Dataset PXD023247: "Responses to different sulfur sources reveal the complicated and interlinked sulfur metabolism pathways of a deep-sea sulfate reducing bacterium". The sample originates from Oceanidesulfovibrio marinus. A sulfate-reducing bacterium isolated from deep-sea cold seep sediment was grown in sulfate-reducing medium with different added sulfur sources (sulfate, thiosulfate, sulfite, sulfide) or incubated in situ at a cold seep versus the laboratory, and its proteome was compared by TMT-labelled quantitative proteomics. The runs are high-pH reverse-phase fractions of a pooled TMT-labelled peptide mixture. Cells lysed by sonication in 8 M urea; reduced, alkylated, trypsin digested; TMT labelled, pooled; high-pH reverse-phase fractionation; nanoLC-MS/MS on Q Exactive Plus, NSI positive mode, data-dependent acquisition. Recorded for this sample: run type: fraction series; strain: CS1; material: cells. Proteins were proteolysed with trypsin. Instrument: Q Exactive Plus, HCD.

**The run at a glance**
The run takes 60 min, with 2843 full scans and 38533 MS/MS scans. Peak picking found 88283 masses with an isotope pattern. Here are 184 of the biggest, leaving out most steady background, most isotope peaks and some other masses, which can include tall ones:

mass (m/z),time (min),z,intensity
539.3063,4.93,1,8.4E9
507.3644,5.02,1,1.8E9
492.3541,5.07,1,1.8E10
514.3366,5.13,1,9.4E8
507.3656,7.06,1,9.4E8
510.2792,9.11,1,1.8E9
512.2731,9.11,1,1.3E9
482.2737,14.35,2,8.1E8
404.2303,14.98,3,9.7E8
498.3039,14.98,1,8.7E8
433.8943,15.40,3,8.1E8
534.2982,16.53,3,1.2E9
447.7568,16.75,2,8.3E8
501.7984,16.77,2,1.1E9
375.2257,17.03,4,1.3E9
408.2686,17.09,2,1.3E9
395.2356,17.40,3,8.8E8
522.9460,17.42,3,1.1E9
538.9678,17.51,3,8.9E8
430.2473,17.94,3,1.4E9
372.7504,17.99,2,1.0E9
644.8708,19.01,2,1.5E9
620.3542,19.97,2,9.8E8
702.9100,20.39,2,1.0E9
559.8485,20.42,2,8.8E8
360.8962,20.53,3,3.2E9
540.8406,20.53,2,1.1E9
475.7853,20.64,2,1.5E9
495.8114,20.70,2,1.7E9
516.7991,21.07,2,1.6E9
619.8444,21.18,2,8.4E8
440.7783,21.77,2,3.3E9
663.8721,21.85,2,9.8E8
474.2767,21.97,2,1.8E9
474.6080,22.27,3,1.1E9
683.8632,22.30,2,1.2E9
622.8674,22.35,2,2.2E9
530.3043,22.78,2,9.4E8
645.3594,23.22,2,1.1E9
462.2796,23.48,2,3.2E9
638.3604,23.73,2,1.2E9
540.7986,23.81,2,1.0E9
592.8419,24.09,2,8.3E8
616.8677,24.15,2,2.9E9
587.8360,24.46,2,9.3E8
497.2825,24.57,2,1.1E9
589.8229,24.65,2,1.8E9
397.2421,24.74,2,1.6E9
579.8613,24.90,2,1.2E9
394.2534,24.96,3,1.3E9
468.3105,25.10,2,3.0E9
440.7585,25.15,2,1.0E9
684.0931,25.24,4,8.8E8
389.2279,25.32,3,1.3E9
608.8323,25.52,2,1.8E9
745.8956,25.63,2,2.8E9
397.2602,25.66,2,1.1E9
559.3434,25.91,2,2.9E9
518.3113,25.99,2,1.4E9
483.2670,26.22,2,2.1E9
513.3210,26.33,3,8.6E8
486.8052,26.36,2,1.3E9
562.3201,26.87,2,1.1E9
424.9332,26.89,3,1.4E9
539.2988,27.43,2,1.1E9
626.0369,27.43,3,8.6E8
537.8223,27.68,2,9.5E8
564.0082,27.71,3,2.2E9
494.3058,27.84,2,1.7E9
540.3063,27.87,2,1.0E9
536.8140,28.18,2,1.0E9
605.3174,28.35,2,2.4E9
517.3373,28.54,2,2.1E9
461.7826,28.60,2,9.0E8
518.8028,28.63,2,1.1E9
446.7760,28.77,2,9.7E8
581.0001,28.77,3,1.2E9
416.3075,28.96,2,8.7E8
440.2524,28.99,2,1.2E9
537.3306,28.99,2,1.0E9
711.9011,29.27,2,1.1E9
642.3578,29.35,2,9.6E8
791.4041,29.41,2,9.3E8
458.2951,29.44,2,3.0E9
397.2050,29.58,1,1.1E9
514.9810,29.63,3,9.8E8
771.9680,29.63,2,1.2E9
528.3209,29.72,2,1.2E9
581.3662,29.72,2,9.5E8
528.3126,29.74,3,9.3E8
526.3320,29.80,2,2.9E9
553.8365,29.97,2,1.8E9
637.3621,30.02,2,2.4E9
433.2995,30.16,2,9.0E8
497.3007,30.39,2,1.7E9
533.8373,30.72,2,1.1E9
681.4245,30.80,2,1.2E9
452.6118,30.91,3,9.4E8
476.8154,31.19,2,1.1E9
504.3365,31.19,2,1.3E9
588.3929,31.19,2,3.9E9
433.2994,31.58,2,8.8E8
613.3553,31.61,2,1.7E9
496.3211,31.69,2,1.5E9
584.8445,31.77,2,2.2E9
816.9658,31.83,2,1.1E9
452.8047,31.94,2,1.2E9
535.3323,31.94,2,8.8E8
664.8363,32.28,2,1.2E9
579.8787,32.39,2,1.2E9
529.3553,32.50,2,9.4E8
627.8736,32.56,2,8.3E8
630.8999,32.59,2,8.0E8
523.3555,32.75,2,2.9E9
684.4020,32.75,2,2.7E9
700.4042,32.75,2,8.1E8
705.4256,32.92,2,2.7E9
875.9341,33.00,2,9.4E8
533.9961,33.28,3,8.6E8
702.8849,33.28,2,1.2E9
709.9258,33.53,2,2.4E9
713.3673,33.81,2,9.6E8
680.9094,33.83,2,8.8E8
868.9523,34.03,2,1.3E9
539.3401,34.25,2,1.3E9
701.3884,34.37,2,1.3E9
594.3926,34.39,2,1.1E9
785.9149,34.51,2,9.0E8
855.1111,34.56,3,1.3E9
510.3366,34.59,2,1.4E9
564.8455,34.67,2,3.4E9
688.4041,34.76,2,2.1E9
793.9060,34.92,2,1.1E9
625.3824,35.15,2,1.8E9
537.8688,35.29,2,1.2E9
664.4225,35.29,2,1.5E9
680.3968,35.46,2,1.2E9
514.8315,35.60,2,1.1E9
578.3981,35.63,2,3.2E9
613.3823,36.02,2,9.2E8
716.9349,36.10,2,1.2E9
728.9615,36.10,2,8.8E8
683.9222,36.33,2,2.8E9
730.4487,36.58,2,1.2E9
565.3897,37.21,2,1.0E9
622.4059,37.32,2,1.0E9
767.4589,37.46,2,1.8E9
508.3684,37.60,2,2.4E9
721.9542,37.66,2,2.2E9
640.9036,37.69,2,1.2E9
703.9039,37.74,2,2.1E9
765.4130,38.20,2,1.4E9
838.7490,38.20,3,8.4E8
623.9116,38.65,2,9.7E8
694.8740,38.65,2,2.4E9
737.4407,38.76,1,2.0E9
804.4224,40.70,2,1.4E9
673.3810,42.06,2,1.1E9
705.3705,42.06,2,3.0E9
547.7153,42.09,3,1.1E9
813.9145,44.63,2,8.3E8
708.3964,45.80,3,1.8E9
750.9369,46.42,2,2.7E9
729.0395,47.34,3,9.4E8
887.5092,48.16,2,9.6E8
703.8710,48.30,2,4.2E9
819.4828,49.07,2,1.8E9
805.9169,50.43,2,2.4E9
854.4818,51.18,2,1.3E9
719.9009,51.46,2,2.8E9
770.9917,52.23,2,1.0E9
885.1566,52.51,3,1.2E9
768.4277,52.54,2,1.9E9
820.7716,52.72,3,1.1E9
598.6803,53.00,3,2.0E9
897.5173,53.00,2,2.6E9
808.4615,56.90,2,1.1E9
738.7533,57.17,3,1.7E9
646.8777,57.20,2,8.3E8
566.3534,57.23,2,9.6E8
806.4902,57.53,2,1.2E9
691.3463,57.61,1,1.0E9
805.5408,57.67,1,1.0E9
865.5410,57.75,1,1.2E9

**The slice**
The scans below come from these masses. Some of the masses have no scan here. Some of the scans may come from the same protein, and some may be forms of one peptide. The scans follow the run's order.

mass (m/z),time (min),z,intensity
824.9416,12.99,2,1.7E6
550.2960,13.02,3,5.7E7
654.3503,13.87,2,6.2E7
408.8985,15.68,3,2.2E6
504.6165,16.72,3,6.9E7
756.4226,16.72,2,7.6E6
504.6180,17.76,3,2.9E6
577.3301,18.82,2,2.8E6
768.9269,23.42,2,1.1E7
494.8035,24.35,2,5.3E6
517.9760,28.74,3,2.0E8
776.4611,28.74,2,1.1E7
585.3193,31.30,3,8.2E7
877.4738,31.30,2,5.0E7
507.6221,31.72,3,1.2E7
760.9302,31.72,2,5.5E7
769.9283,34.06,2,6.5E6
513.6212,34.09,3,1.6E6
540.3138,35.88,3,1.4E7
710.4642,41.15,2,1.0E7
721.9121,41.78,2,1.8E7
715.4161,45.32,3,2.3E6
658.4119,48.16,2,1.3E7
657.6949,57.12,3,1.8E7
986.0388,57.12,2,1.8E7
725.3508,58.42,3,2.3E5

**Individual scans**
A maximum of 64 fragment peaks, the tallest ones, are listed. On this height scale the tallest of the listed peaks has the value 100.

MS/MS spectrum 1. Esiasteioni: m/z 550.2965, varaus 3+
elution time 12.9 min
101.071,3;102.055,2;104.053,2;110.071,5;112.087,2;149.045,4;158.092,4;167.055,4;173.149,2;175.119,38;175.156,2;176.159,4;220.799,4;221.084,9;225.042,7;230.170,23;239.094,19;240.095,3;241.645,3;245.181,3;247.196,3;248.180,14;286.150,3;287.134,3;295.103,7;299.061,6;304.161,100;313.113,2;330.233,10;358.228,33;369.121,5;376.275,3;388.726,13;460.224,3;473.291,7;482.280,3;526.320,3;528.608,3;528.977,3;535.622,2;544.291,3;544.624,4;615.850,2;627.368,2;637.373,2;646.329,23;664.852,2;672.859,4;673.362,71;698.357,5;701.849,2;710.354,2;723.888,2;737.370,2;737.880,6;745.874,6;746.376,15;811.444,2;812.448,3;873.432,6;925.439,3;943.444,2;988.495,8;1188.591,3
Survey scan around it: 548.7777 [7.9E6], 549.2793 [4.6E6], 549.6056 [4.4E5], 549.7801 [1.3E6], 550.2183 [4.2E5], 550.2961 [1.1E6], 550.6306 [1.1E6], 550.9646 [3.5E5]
Top hit: [TMT6plex]-QPATMDK[TMT6plex]DER (secure, 99%)
Fragment assignments:
y1	175.119
y2	304.161
y4++	388.726
y9++	646.329
b1	358.228
b3	526.320
b4	627.368
b6	873.432
b7++	615.850
b8++	673.362
b9++	737.880
y1-NH3	158.092
y2-H2O	286.150
y2-NH3	287.134
b8-NH3++	664.852
a1	330.233
precursor-H2O+++	544.291
precursor-NH3+++	544.624
internal DK[TMT6plex]	473.291
Imm-Q	101.071
Imm-E	102.055
Imm-M	104.053
Imm-R-NH3	112.087
whole tag	230.170

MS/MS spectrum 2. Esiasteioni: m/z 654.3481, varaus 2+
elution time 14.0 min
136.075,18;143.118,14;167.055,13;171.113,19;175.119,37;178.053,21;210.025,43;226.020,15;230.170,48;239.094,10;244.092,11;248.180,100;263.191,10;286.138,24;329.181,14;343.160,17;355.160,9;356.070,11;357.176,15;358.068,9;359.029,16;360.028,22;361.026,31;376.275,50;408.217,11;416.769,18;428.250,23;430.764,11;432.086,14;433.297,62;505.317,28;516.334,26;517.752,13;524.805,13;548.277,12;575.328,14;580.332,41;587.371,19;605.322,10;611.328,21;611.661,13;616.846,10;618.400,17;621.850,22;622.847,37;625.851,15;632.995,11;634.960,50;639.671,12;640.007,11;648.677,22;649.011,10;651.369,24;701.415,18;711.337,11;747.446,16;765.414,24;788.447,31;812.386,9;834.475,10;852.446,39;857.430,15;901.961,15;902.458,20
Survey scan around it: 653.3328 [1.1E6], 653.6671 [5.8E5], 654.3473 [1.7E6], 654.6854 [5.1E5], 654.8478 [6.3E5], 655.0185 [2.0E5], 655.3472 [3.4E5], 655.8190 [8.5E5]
Top hit: VADGLSNAM[Oxidation]GK[TMT6plex] (secure, 99%)
Fragment assignments:
y1	376.275
y2	433.297
y3	580.332
y4	651.369
y5	765.414
y6	852.446
b2	171.113
b3	286.138
b4	343.160
y3-CH4SO	516.334
y4-CH4SO	587.371
y5-CH4SO	701.415
y6-CH4SO	788.447
a2	143.118
internal ADG	244.092
internal ADGL	357.176
whole tag	230.170

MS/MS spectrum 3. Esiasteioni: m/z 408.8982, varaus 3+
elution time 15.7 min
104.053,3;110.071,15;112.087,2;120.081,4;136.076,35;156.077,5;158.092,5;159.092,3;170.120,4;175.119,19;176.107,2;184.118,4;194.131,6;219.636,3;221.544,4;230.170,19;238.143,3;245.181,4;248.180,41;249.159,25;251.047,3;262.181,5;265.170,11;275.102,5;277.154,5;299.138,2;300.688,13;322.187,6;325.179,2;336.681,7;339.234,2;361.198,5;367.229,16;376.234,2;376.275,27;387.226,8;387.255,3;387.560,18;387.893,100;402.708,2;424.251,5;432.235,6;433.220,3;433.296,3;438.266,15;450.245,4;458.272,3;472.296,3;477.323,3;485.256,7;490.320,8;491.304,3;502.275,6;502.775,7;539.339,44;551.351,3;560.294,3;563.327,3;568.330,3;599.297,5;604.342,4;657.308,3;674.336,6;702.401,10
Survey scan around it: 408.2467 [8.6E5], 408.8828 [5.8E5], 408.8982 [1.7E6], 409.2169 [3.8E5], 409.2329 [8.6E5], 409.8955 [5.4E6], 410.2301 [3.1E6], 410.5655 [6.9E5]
Top hit: [TMT6plex]-HALNQAWR (secure, 99%)
Fragment assignments:
y1	175.119
y2	361.198
y3	432.235
y4	560.294
y5	674.336
b1	367.229
b1++	184.118
b2	438.266
b2++	219.636
b3	551.351
y1-NH3	158.092
y5-NH3	657.308
a1	339.234
Imm-H	110.071
Imm-R-NH3	112.087
Imm-W	159.092
whole tag	230.170

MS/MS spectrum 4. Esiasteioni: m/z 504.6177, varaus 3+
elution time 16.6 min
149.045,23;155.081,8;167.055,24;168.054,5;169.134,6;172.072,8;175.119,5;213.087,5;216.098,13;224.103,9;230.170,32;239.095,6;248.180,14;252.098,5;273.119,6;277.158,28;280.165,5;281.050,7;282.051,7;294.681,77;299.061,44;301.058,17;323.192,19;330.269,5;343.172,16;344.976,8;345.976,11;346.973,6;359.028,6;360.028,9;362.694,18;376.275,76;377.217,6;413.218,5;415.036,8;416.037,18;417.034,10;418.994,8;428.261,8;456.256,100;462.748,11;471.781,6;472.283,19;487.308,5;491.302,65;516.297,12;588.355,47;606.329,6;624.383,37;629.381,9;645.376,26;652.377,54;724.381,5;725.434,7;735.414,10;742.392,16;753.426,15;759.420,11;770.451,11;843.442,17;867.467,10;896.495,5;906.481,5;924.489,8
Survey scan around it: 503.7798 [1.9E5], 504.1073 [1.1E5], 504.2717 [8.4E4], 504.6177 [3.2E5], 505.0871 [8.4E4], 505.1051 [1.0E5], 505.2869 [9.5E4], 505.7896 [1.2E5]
Top hit: RGELPVTNGPDK[TMT6plex] (secure, 99%)
Fragment assignments:
y1	376.275
y2	491.302
y3	588.355
y3++	294.681
y4	645.376
y4++	323.192
y5	759.420
b3	343.172
b4	456.256
b5++	277.158
b6	652.377
b7	753.426
b7++	377.217
b8	867.467
b9	924.489
b9++	462.748
y5-NH3	742.392
y6-NH3	843.442
b7-H2O	735.414
b9-H2O	906.481
a4	428.261
a6	624.383
a7	725.434
a9	896.495
internal GP	155.081
internal NG	172.072
internal PD	213.087
internal TN	216.098
internal TNG	273.119
whole tag	230.170

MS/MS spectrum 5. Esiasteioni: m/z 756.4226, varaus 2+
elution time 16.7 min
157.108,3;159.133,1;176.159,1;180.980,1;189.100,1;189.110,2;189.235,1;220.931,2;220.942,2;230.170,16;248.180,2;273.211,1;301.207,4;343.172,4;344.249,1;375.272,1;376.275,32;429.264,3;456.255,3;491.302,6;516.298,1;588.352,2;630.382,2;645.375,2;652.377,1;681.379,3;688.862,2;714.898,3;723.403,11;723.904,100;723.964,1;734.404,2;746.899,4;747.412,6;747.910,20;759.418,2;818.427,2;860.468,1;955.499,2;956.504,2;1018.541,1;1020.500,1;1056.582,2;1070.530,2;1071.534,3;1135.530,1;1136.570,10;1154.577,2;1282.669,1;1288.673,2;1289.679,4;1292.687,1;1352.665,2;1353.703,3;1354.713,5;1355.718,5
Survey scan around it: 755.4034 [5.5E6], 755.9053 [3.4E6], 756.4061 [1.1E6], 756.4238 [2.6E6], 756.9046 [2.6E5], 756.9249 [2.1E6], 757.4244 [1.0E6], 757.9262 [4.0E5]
Same neutral mass as scan 4, in a different charge state and at about the same time. The peaks in common include scan 4's b3, b4, b6, y1, y2, y3, y4 and y5.
Top hit: RGELPVTNGPDK[TMT6plex] (secure, 99%)
Fragment assignments:
y1	376.275
y2	491.302
y3	588.352
y4	645.375
y5	759.418
y6	860.468
y8	1056.582
b3	343.172
b4	456.255
b6	652.377
b11	1136.570
precursor-H2O++	747.412
precursor-NH3++	747.910
whole tag	230.170

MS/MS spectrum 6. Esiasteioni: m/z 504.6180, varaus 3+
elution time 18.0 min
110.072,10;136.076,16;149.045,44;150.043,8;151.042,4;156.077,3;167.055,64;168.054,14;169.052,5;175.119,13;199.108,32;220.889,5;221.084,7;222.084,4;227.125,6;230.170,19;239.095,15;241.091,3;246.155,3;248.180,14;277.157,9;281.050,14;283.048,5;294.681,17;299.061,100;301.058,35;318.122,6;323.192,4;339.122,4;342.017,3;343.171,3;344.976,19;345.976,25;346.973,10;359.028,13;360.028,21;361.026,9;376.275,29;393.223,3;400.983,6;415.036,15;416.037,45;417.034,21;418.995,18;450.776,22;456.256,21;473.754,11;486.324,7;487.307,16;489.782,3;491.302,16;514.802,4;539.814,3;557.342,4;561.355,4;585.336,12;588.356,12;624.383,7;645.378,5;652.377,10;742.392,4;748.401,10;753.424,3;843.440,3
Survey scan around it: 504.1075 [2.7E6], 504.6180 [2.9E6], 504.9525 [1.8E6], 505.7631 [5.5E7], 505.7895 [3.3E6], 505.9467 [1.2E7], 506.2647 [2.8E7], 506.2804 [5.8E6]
Same precursor as scan 4. Shared peaks include scan 4's b6, b7, y1, y2, y3, y3++, y4 and y4++.
Top hit: RGELPVTNGPDK[TMT6plex] (secure, 99%)
Fragment assignments:
y1	376.275
y2	491.302
y2++	246.155
y3	588.356
y3++	294.681
y4	645.378
y4++	323.192
y9++	585.336
b3	343.171
b4	456.256
b5++	277.157
b6	652.377
b7	753.424
y5-NH3	742.392
y6-NH3	843.440
a6	624.383
whole tag	230.170

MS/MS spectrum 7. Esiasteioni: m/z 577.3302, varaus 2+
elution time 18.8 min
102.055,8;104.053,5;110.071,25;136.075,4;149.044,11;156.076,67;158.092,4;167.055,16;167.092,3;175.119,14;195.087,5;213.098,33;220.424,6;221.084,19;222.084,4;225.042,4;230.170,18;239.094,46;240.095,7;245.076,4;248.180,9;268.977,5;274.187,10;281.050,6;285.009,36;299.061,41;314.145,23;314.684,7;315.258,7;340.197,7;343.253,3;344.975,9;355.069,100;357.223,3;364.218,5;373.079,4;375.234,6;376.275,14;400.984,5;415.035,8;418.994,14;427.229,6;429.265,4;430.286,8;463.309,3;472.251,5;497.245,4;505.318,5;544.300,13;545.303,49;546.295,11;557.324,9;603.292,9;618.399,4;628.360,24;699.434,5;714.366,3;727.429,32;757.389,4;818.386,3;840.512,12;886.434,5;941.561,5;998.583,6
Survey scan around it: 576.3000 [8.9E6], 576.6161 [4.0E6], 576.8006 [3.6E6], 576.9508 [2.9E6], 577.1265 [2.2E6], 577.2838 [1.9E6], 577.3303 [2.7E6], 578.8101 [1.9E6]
Top hit: [TMT6plex]-AGAQAVITGH (secure, 99%)
Fragment assignments:
y1	156.076
y2	213.098
y3	314.145
y4	427.229
b3	429.265
b4	557.324
b5	628.360
b6	727.429
b7	840.512
b8	941.561
b9	998.583
y2-H2O	195.087
a6	699.434
Imm-H	110.071
whole tag	230.170

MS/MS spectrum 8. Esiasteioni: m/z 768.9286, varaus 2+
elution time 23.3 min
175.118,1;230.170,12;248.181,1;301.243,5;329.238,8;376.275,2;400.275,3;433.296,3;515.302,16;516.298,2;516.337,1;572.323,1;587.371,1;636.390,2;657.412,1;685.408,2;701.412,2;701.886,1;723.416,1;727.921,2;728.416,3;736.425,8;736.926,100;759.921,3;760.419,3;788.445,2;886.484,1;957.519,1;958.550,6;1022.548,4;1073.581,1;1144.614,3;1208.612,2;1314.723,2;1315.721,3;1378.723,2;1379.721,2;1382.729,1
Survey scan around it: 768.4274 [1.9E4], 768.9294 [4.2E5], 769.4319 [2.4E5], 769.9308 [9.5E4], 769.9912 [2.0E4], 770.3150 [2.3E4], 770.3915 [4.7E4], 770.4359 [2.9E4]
Relative to scan 2, this peptide measures about 229.16 Da heavier. Shared peaks include that scan's y1 and y2. Shifted by that mass: scan 2's b2 to 400.275, b3 to 515.302, b4 to 572.323.
Top hit: [TMT6plex]-VADGLSNAM[Oxidation]GK[TMT6plex] (secure, 99%)
Fragment assignments:
y1	376.275
y2	433.296
y8	1022.548
y10	1208.612
b1	329.238
b2	400.275
b3	515.302
b4	572.323
b5	685.408
b7	886.484
b8	957.519
y3-CH4SO	516.337
y4-CH4SO	587.371
y5-CH4SO	701.412
y6-CH4SO	788.445
y8-CH4SO	958.550
y9-CH4SO	1073.581
y10-CH4SO	1144.614
a1	301.243
a5	657.412
precursor-CH4SO++	736.926
precursor-H2O++	759.921
precursor-NH3++	760.419
whole tag	230.170

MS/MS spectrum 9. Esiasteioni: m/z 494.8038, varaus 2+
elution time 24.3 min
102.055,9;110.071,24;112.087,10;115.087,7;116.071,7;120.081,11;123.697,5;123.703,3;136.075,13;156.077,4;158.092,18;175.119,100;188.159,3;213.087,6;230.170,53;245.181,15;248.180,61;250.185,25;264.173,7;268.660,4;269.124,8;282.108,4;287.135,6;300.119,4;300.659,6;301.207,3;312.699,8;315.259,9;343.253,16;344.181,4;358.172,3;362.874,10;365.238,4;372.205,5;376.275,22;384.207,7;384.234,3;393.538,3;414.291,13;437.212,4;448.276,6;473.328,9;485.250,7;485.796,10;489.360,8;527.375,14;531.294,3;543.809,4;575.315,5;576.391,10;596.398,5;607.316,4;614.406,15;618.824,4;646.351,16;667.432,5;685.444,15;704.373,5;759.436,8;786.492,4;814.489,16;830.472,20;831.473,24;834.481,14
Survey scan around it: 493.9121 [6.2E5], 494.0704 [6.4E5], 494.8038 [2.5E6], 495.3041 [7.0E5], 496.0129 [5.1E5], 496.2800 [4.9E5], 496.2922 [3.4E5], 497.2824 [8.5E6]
Top hit: [TMT6plex]-LALSAER (secure, 99%)
Fragment assignments:
y1	175.119
y5	575.315
y6	646.351
b1	343.253
b2	414.291
b3	527.375
b4	614.406
b5	685.444
b6	814.489
y1-NH3	158.092
y2-NH3	287.135
y3-NH3	358.172
b4-H2O	596.398
b5-H2O	667.432
a1	315.259
a6	786.492
precursor-H2O++	485.796
Imm-E	102.055
Imm-R-NH3	112.087
whole tag	230.170

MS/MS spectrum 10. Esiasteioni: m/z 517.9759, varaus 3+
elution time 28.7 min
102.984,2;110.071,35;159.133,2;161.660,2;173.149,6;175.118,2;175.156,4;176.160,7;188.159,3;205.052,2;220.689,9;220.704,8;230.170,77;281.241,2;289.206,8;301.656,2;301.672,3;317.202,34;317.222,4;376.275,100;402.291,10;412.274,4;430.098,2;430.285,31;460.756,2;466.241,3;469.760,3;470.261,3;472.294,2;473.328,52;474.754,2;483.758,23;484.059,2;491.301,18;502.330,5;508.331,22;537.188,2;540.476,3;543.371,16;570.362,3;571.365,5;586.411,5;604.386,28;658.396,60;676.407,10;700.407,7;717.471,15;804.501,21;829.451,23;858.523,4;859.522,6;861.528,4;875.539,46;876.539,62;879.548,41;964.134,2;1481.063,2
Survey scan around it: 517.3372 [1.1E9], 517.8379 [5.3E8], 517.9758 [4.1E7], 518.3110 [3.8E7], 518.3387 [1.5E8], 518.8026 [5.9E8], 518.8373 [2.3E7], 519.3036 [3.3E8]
Top hit: [TMT6plex]-ELVEEHLPK[TMT6plex] (secure, 99%)
Fragment assignments:
y1	376.275
y2	473.328
y3	586.411
b2	472.294
b3	571.365
b4	700.407
b5	829.451
b6++	483.758
b6-H2O++	474.754
a3	543.371
Imm-H	110.071
whole tag	230.170

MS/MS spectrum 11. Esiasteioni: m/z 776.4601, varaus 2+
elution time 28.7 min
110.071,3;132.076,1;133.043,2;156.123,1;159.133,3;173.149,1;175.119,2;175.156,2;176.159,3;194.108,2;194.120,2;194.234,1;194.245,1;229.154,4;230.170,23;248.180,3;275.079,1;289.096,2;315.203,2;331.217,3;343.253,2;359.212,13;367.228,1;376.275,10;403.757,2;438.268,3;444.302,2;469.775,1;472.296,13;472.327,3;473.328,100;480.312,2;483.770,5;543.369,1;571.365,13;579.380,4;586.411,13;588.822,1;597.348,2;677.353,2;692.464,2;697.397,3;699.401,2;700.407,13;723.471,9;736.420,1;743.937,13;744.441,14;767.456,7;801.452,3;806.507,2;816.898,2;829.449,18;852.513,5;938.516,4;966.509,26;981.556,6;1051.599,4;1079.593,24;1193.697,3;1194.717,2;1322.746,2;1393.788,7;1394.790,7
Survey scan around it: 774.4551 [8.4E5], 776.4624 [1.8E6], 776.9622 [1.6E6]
The same neutral mass as scan 10, in a different charge state and at about the same time. Shared peaks include scan 10's b2, b3, b4, b5, y1, y2 and y3.
Top hit: [TMT6plex]-ELVEEHLPK[TMT6plex] (secure, 99%)
Fragment assignments:
y1	376.275
y2	473.328
y3	586.411
y4	723.471
y5	852.513
y6	981.556
y8	1193.697
b1	359.212
b2	472.296
b3	571.365
b4	700.407
b5	829.449
b6	966.509
b7	1079.593
b8++	588.822
a1	331.217
a2	444.302
a3	543.369
a5	801.452
a6	938.516
a7	1051.599
precursor-H2O++	767.456
Imm-H	110.071
whole tag	230.170

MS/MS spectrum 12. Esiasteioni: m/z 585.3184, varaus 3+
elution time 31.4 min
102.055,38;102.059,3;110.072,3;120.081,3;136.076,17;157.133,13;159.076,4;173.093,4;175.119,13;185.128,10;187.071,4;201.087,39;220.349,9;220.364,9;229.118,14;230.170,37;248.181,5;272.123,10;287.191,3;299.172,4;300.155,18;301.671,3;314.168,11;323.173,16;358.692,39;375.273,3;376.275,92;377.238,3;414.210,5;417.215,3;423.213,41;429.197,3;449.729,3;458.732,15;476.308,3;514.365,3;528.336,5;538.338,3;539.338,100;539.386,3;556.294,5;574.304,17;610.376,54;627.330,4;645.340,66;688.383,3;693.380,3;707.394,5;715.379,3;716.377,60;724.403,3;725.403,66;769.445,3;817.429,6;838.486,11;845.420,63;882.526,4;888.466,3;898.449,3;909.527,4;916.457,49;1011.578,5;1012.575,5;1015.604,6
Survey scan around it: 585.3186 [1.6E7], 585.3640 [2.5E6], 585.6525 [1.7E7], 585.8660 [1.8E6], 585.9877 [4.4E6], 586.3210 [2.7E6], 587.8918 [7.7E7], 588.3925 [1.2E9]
Top hit: [TMT6plex]-EGGTAAEALDAYK[TMT6plex] (secure, 98%)
Fragment assignments:
y1	376.275
y2	539.338
y3	610.376
y4	725.403
y5	838.486
y6	909.527
b4	574.304
b5	645.340
b6	716.377
b7	845.420
b8	916.457
y4-H2O	707.394
b4-H2O	556.294
b5-H2O	627.330
b8-H2O	898.449
a6	688.383
a7	817.429
a8	888.466
internal AL-CO	157.133
internal GT	159.076
internal TA	173.093
internal AL	185.128
internal DA	187.071
internal AE	201.087
internal LD	229.118
internal AAE	272.123
internal ALD	300.155
internal EAL	314.168
internal EALD	429.197
Imm-E	102.055
Imm-Y	136.076
whole tag	230.170

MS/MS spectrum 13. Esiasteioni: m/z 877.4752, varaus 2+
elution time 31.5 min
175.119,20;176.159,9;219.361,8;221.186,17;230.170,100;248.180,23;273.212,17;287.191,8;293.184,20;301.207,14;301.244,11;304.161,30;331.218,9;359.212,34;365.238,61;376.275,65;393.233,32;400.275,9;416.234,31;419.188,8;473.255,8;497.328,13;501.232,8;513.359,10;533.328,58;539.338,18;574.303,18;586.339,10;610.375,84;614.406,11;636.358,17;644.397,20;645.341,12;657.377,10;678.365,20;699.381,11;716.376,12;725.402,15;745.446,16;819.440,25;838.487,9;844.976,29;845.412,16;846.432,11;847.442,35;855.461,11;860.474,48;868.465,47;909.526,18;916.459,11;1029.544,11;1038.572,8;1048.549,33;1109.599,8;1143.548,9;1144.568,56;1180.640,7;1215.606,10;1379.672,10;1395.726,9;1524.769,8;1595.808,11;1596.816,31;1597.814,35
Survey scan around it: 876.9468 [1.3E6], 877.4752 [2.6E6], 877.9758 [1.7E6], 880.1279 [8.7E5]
The same neutral mass as scan 12, at another charge and at about the same time. Shared peaks include that scan's b7, b8, y1, y2, y3, y4, y5 and y6.
Top hit: [TMT6plex]-EGGTAAEALDAYK[TMT6plex] (secure, 99%)
Fragment assignments:
y1	376.275
y2	539.338
y3	610.375
y4	725.402
y5	838.487
y6	909.526
y7	1038.572
y8	1109.599
y9	1180.640
y12	1395.726
b1	359.212
b2	416.234
b3	473.255
b4	574.303
b5	645.341
b6	716.376
b7	845.412
b8	916.459
b9	1029.544
b10	1144.568
b11	1215.606
a1	331.218
precursor-H2O++	868.465
whole tag	230.170

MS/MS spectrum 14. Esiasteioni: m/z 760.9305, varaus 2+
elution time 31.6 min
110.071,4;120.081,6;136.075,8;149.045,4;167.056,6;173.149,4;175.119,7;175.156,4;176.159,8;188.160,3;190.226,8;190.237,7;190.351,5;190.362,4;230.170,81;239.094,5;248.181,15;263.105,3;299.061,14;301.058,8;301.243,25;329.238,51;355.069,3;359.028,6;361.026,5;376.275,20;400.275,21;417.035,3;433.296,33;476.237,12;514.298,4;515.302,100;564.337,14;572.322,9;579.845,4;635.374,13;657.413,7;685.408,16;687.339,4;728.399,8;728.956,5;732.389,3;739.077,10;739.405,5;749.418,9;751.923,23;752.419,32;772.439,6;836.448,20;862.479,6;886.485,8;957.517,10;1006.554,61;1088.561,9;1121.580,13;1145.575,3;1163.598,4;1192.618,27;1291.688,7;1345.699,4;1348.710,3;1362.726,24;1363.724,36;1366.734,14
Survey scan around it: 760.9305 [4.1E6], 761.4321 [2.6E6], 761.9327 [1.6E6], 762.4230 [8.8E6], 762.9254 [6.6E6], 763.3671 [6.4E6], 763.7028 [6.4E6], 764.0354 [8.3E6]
Compared with scan 8, this peptide measures about 16.00 Da lighter. Shared peaks include scan 8's b2, b3, b4, b5, b7, b8, y1 and y2. Shifted by that mass: scan 8's y8 to 1006.554, y10 to 1192.618.
Top hit: [TMT6plex]-VADGLSNAMGK[TMT6plex] (secure, 99%)
Fragment assignments:
y1	376.275
y2	433.296
y3	564.337
y4	635.374
y5	749.418
y6	836.448
y8	1006.554
y9	1121.580
y10	1192.618
b1	329.238
b2	400.275
b3	515.302
b4	572.322
b5	685.408
b6	772.439
b7	886.485
b8	957.517
b9	1088.561
b10	1145.575
y5-NH3	732.389
a1	301.243
a5	657.413
precursor-H2O++	751.923
precursor-NH3++	752.419
whole tag	230.170

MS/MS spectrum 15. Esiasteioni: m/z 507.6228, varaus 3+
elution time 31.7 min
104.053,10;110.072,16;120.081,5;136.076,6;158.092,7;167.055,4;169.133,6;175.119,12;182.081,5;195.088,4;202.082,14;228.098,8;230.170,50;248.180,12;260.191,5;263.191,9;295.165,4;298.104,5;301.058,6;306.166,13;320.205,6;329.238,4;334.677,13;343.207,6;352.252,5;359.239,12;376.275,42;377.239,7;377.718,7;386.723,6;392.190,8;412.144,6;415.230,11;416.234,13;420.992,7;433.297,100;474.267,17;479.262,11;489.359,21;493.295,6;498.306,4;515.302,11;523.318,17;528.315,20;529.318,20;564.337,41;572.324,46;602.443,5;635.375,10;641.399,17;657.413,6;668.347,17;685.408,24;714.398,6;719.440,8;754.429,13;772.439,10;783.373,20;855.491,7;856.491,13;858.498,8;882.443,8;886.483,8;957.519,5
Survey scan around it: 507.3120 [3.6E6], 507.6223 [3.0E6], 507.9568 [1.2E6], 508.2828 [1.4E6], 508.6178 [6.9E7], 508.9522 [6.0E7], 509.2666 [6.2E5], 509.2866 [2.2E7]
The same neutral mass as scan 14, in a different charge state and at about the same time. Recurring here: that scan's b5, b6, b7, b8, y1, y2, y3 and y4.
Top hit: [TMT6plex]-VADGLSNAMGK[TMT6plex] (secure, 99%)
Fragment assignments:
y1	376.275
y2	433.297
y3	564.337
y4	635.375
b1	329.238
b3	515.302
b4	572.324
b5	685.408
b6	772.439
b7	886.483
b8	957.519
b6-H2O	754.429
a5	657.413
Imm-M	104.053
whole tag	230.170

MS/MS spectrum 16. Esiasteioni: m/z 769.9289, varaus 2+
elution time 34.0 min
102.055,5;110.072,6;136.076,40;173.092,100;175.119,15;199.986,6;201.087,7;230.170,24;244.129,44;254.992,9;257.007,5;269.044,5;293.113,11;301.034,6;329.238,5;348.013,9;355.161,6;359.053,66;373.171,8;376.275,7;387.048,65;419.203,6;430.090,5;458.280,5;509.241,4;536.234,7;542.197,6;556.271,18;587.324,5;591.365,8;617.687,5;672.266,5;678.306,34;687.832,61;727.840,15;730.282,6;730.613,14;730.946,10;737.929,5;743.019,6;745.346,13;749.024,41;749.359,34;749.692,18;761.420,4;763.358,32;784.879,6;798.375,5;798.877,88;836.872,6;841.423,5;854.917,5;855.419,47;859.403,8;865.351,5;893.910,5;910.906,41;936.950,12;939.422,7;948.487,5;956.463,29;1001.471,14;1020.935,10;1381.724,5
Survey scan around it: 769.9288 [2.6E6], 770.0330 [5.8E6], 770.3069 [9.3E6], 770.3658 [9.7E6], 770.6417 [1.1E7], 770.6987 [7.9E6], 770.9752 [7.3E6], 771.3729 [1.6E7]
Top hit: [TMT6plex]-VEEVFDNTK[TMT6plex] (probable, 90%)
Fragment assignments:
y1	376.275
y3	591.365
b1	329.238
b2	458.280
b3	587.324
b6	948.487
precursor-NH3++	761.420
Imm-E	102.055
whole tag	230.170

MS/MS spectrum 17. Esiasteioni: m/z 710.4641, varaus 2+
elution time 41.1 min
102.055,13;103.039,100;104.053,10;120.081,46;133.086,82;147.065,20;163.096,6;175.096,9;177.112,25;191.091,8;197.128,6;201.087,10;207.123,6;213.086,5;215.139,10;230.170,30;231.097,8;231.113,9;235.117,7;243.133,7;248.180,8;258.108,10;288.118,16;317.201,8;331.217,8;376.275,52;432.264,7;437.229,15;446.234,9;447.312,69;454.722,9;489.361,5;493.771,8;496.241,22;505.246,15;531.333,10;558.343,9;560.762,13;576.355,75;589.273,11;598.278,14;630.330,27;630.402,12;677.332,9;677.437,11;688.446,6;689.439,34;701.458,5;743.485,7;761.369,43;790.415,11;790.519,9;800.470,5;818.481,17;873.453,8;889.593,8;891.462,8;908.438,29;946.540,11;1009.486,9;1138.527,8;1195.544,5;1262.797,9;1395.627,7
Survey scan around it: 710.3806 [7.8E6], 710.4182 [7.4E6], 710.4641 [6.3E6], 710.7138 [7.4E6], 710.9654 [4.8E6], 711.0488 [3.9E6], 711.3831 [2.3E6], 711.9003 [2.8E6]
Top hit: [TMT6plex]-TTVVLSTLK[TMT6plex] (probable, 90%)
Fragment assignments:
y1	376.275
y2	489.361
y4	677.437
y5	790.519
y6	889.593
b1	331.217
b2	432.264
b3	531.333
b4	630.402
b5	743.485
precursor-H2O++	701.458
whole tag	230.170

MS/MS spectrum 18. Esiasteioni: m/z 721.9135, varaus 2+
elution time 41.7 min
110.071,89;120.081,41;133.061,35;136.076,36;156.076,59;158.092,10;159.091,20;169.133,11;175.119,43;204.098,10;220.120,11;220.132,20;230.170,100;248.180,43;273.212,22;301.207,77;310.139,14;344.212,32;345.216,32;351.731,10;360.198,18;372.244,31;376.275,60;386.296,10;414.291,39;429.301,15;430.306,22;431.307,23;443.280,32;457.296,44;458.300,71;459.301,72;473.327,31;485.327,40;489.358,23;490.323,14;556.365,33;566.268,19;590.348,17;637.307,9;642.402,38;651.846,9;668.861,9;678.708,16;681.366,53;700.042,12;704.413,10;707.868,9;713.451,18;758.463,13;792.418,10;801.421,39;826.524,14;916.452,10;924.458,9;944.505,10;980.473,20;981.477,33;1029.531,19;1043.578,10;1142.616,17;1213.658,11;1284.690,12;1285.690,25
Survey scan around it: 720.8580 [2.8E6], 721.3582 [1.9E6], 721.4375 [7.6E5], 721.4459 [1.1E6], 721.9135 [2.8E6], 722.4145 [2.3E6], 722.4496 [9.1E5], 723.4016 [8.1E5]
Top hit: [TMT6plex]-AILDALQENAR (secure, 99%)
Fragment assignments:
y1	175.119
y3	360.198
y7	801.421
y8	916.452
y9	1029.531
y10	1142.616
b1	301.207
b2	414.291
b4	642.402
b6	826.524
y1-NH3	158.092
a1	273.212
a2	386.296
whole tag	230.170

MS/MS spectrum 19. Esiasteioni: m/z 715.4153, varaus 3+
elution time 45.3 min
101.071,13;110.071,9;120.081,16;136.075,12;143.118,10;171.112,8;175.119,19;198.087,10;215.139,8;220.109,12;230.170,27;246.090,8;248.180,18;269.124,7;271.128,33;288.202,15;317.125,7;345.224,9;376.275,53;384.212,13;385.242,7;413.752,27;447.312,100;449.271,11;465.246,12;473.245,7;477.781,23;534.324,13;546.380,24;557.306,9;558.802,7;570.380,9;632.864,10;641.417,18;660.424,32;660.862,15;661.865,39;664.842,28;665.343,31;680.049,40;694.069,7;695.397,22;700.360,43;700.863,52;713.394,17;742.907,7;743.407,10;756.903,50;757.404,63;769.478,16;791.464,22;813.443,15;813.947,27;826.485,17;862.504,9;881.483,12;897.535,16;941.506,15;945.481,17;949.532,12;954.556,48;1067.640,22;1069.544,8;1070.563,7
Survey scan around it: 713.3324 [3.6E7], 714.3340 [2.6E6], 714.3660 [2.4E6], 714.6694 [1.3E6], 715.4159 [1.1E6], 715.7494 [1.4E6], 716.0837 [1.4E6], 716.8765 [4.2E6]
Top hit: [TMT6plex]-LNLAQGAGIQSAMNVAK[TMT6plex] (secure, 99%)
Fragment assignments:
y1	376.275
y2	447.312
y3	546.380
y4	660.424
y5	791.464
y6	862.504
y7	949.532
b3	570.380
b4	641.417
b5	769.478
b7	897.535
b8	954.556
b9	1067.640
y13-H2O++	743.407
internal AMN	317.125
Imm-Q	101.071
whole tag	230.170

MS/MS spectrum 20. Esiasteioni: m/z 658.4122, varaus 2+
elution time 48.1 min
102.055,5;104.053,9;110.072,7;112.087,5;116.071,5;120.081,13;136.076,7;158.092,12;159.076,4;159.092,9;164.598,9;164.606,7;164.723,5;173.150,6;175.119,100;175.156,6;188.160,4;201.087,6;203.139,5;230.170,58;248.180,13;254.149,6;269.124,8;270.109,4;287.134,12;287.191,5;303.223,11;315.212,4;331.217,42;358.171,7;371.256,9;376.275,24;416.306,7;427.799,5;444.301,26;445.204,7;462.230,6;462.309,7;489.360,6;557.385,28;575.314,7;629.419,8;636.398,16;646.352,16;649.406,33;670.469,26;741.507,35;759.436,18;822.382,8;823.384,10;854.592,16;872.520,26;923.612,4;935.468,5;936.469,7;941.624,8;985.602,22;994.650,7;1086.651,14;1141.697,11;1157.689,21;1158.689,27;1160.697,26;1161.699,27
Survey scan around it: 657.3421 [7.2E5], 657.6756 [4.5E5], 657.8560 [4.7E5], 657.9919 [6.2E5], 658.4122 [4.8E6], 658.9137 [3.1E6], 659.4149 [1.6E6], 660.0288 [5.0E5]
Relative to scan 9, the neutral mass is about 327.22 Da heavier. The peaks in common include scan 9's y1, y5 and y6. Moved by the same mass: that scan's b1 to 670.469 (b4 here), b2 to 741.507 (b5 here), b3 to 854.592 (b6 here), b4 to 941.624 (b7 here), b6 to 1141.697 (b9 here).
Top hit: [TMT6plex]-TILLALSAER (secure, 99%)
Fragment assignments:
y1	175.119
y4	462.230
y5	575.314
y6	646.352
y7	759.436
y8	872.520
y9	985.602
b1	331.217
b2	444.301
b3	557.385
b4	670.469
b5	741.507
b6	854.592
b7	941.624
b9	1141.697
y1-NH3	158.092
y2-NH3	287.134
y3-NH3	358.171
y4-NH3	445.204
b7-H2O	923.612
b8-H2O	994.650
a1	303.223
a2	416.306
precursor-H2O++	649.406
internal SA	159.076
internal AE	201.087
Imm-E	102.055
Imm-R-NH3	112.087
whole tag	230.170

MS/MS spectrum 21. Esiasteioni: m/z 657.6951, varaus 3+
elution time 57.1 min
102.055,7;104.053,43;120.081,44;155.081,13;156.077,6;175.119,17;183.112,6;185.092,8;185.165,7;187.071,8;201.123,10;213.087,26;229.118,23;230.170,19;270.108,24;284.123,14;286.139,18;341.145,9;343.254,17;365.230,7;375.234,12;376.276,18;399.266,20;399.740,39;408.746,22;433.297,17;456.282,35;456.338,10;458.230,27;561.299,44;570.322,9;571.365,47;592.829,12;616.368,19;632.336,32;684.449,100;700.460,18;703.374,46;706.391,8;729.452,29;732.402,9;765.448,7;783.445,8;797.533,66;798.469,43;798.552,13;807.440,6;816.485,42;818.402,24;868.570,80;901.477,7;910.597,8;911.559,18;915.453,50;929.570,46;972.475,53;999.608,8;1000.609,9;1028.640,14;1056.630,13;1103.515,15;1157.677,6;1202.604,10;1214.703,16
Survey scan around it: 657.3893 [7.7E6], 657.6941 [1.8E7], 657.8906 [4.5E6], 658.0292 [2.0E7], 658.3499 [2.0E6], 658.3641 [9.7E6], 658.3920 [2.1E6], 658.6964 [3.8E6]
Top hit: [TMT6plex]-LLDLLAMGPDAAGESLR (probable, 90%)
Fragment assignments:
y1	175.119
y3	375.234
y5	561.299
y6	632.336
y7	703.374
y8	818.402
y9	915.453
y9++	458.230
y10	972.475
y11	1103.515
b1	343.254
b2	456.338
b3	571.365
b4	684.449
b5	797.533
b6	868.570
b7	999.608
b8	1056.630
a8	1028.640
internal GP	155.081
internal SL-H2O	183.112
internal PD-CO	185.092
internal DA	187.071
internal SL	201.123
internal PD	213.087
internal LD	229.118
internal GPD	270.108
internal PDA	284.123
internal GPDA	341.145
Imm-E	102.055
Imm-M	104.053
whole tag	230.170
b7 13C	1000.609

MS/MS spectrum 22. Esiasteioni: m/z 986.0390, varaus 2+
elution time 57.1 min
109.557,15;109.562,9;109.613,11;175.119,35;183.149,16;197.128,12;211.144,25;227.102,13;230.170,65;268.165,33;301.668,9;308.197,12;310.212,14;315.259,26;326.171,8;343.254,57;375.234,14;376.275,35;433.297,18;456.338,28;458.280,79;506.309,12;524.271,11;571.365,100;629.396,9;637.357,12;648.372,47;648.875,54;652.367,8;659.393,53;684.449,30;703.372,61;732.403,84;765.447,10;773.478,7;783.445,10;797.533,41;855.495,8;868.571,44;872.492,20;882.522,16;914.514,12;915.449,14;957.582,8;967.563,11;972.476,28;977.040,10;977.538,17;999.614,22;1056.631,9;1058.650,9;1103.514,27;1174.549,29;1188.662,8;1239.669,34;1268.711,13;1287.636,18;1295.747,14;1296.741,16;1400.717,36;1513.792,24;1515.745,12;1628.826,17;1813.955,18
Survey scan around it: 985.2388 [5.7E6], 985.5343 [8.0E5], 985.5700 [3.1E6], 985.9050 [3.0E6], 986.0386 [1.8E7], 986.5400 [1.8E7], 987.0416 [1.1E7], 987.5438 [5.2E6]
The same neutral mass as scan 21, in a different charge state and at about the same time. Recurring here: that scan's b7, b8, y1, y3, y7, y9, y10 and y11.
Top hit: [TMT6plex]-LLDLLAMGPDAAGESLR (probable, 90%)
Fragment assignments:
y1	175.119
y3	375.234
y7	703.372
y9	915.449
y10	972.476
y11	1103.514
y12	1174.549
y13	1287.636
y14	1400.717
y15	1515.745
y16	1628.826
b1	343.254
b2	456.338
b3	571.365
b4	684.449
b5	797.533
b6	868.571
b7	999.614
b8	1056.631
b10	1268.711
a1	315.259
precursor-H2O++	977.040
whole tag	230.170
precursor-H2O++ 13C	977.538

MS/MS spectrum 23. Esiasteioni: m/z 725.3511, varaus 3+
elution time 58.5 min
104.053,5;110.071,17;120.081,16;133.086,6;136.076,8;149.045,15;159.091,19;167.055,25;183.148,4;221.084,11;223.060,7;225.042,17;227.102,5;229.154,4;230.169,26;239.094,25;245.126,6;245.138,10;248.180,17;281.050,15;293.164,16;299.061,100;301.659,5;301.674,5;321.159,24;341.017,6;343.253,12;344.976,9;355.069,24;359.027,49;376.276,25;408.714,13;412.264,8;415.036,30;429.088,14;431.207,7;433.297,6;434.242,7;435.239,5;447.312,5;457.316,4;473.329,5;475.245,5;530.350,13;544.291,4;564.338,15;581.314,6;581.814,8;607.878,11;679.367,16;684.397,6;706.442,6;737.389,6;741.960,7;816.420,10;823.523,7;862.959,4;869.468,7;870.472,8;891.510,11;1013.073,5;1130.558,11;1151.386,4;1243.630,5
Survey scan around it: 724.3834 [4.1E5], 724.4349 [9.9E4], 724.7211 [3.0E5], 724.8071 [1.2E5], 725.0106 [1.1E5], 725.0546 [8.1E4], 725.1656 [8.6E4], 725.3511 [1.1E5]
Top hit: not identified

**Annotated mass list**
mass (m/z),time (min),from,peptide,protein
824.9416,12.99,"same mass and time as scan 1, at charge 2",[TMT6plex]-QPATMDK[TMT6plex]DER,Transcriptional regulator (A0A6P1ZN94)
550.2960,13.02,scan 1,[TMT6plex]-QPATMDK[TMT6plex]DER,Transcriptional regulator (A0A6P1ZN94)
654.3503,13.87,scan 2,VADGLSNAM[Oxidation]GK[TMT6plex],Transcriptional regulator (A0A6P1ZN94)
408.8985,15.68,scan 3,[TMT6plex]-HALNQAWR,CYTH domain-containing protein (A0ABX6NCF6)
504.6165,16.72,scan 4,RGELPVTNGPDK[TMT6plex],Dinitrogenase iron-molybdenum cofactor biosynthesis protein (A0A6P1ZC03)
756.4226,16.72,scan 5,RGELPVTNGPDK[TMT6plex],Dinitrogenase iron-molybdenum cofactor biosynthesis protein (A0A6P1ZC03)
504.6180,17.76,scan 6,RGELPVTNGPDK[TMT6plex],Dinitrogenase iron-molybdenum cofactor biosynthesis protein (A0A6P1ZC03)
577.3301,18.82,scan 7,[TMT6plex]-AGAQAVITGH,Dinitrogenase iron-molybdenum cofactor biosynthesis protein (A0A6P1ZC03)
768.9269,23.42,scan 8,[TMT6plex]-VADGLSNAM[Oxidation]GK[TMT6plex],Transcriptional regulator (A0A6P1ZN94)
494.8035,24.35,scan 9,[TMT6plex]-LALSAER,CYTH domain-containing protein (A0ABX6NCF6)
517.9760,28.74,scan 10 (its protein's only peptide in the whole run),[TMT6plex]-ELVEEHLPK[TMT6plex],TlpA family protein disulfide reductase (A0A6P1ZIT4) (rests on one peptide)
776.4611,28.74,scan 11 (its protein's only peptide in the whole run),[TMT6plex]-ELVEEHLPK[TMT6plex],TlpA family protein disulfide reductase (A0A6P1ZIT4) (rests on one peptide)
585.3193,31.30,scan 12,[TMT6plex]-EGGTAAEALDAYK[TMT6plex],Dinitrogenase iron-molybdenum cofactor biosynthesis protein (A0A6P1ZC03)
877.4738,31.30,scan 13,[TMT6plex]-EGGTAAEALDAYK[TMT6plex],Dinitrogenase iron-molybdenum cofactor biosynthesis protein (A0A6P1ZC03)
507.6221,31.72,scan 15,[TMT6plex]-VADGLSNAMGK[TMT6plex],Transcriptional regulator (A0A6P1ZN94)
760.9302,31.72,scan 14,[TMT6plex]-VADGLSNAMGK[TMT6plex],Transcriptional regulator (A0A6P1ZN94)
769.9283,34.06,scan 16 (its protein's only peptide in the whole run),[TMT6plex]-VEEVFDNTK[TMT6plex],Glycosyltransferase family 4 protein (A0ABX6NBQ6) (rests on one peptide)
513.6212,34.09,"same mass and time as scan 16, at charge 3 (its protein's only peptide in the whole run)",[TMT6plex]-VEEVFDNTK[TMT6plex],Glycosyltransferase family 4 protein (A0ABX6NBQ6) (rests on one peptide)
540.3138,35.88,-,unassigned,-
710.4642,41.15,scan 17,[TMT6plex]-TTVVLSTLK[TMT6plex],Lrp/AsnC family transcriptional regulator (A0A6P1ZDJ5)
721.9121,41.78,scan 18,[TMT6plex]-AILDALQENAR,Lrp/AsnC family transcriptional regulator (A0A6P1ZDJ5)
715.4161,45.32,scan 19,[TMT6plex]-LNLAQGAGIQSAMNVAK[TMT6plex],Dinitrogenase iron-molybdenum cofactor biosynthesis protein (A0A6P1ZC03)
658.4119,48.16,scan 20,[TMT6plex]-TILLALSAER,CYTH domain-containing protein (A0ABX6NCF6)
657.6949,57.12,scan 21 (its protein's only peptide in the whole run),[TMT6plex]-LLDLLAMGPDAAGESLR,Dolichyl-diphosphooligosaccharide--protein glycosyltransferase (A0ABX6NDE4) (rests on one peptide)
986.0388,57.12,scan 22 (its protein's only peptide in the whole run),[TMT6plex]-LLDLLAMGPDAAGESLR,Dolichyl-diphosphooligosaccharide--protein glycosyltransferase (A0ABX6NDE4) (rests on one peptide)
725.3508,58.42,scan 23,unassigned,-

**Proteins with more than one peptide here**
- Scans 1, 2, 8, 14 and 15: 2 peptides of Transcriptional regulator (DQK91_02595, A0A6P1ZN94). These scans cover residues 15-25 and 160-169 of its 215 residues.
- Scans 3, 9 and 20: 3 peptides of CYTH domain-containing protein (E8L03_04775, A0ABX6NCF6). These scans cover residues 19-28 and 161-168 of its 187 residues.
- Scans 4, 5, 6, 7, 12, 13 and 19: 4 peptides of Dinitrogenase iron-molybdenum cofactor biosynthesis protein (DQK91_17270, A0A6P1ZC03). These scans cover residues 45-71 and 91-115 of its 119 residues.
- Scans 17 and 18: 2 peptides of Lrp/AsnC family transcriptional regulator (DQK91_15715, A0A6P1ZDJ5). These scans cover residues 30-40 and 155-163 of its 185 residues.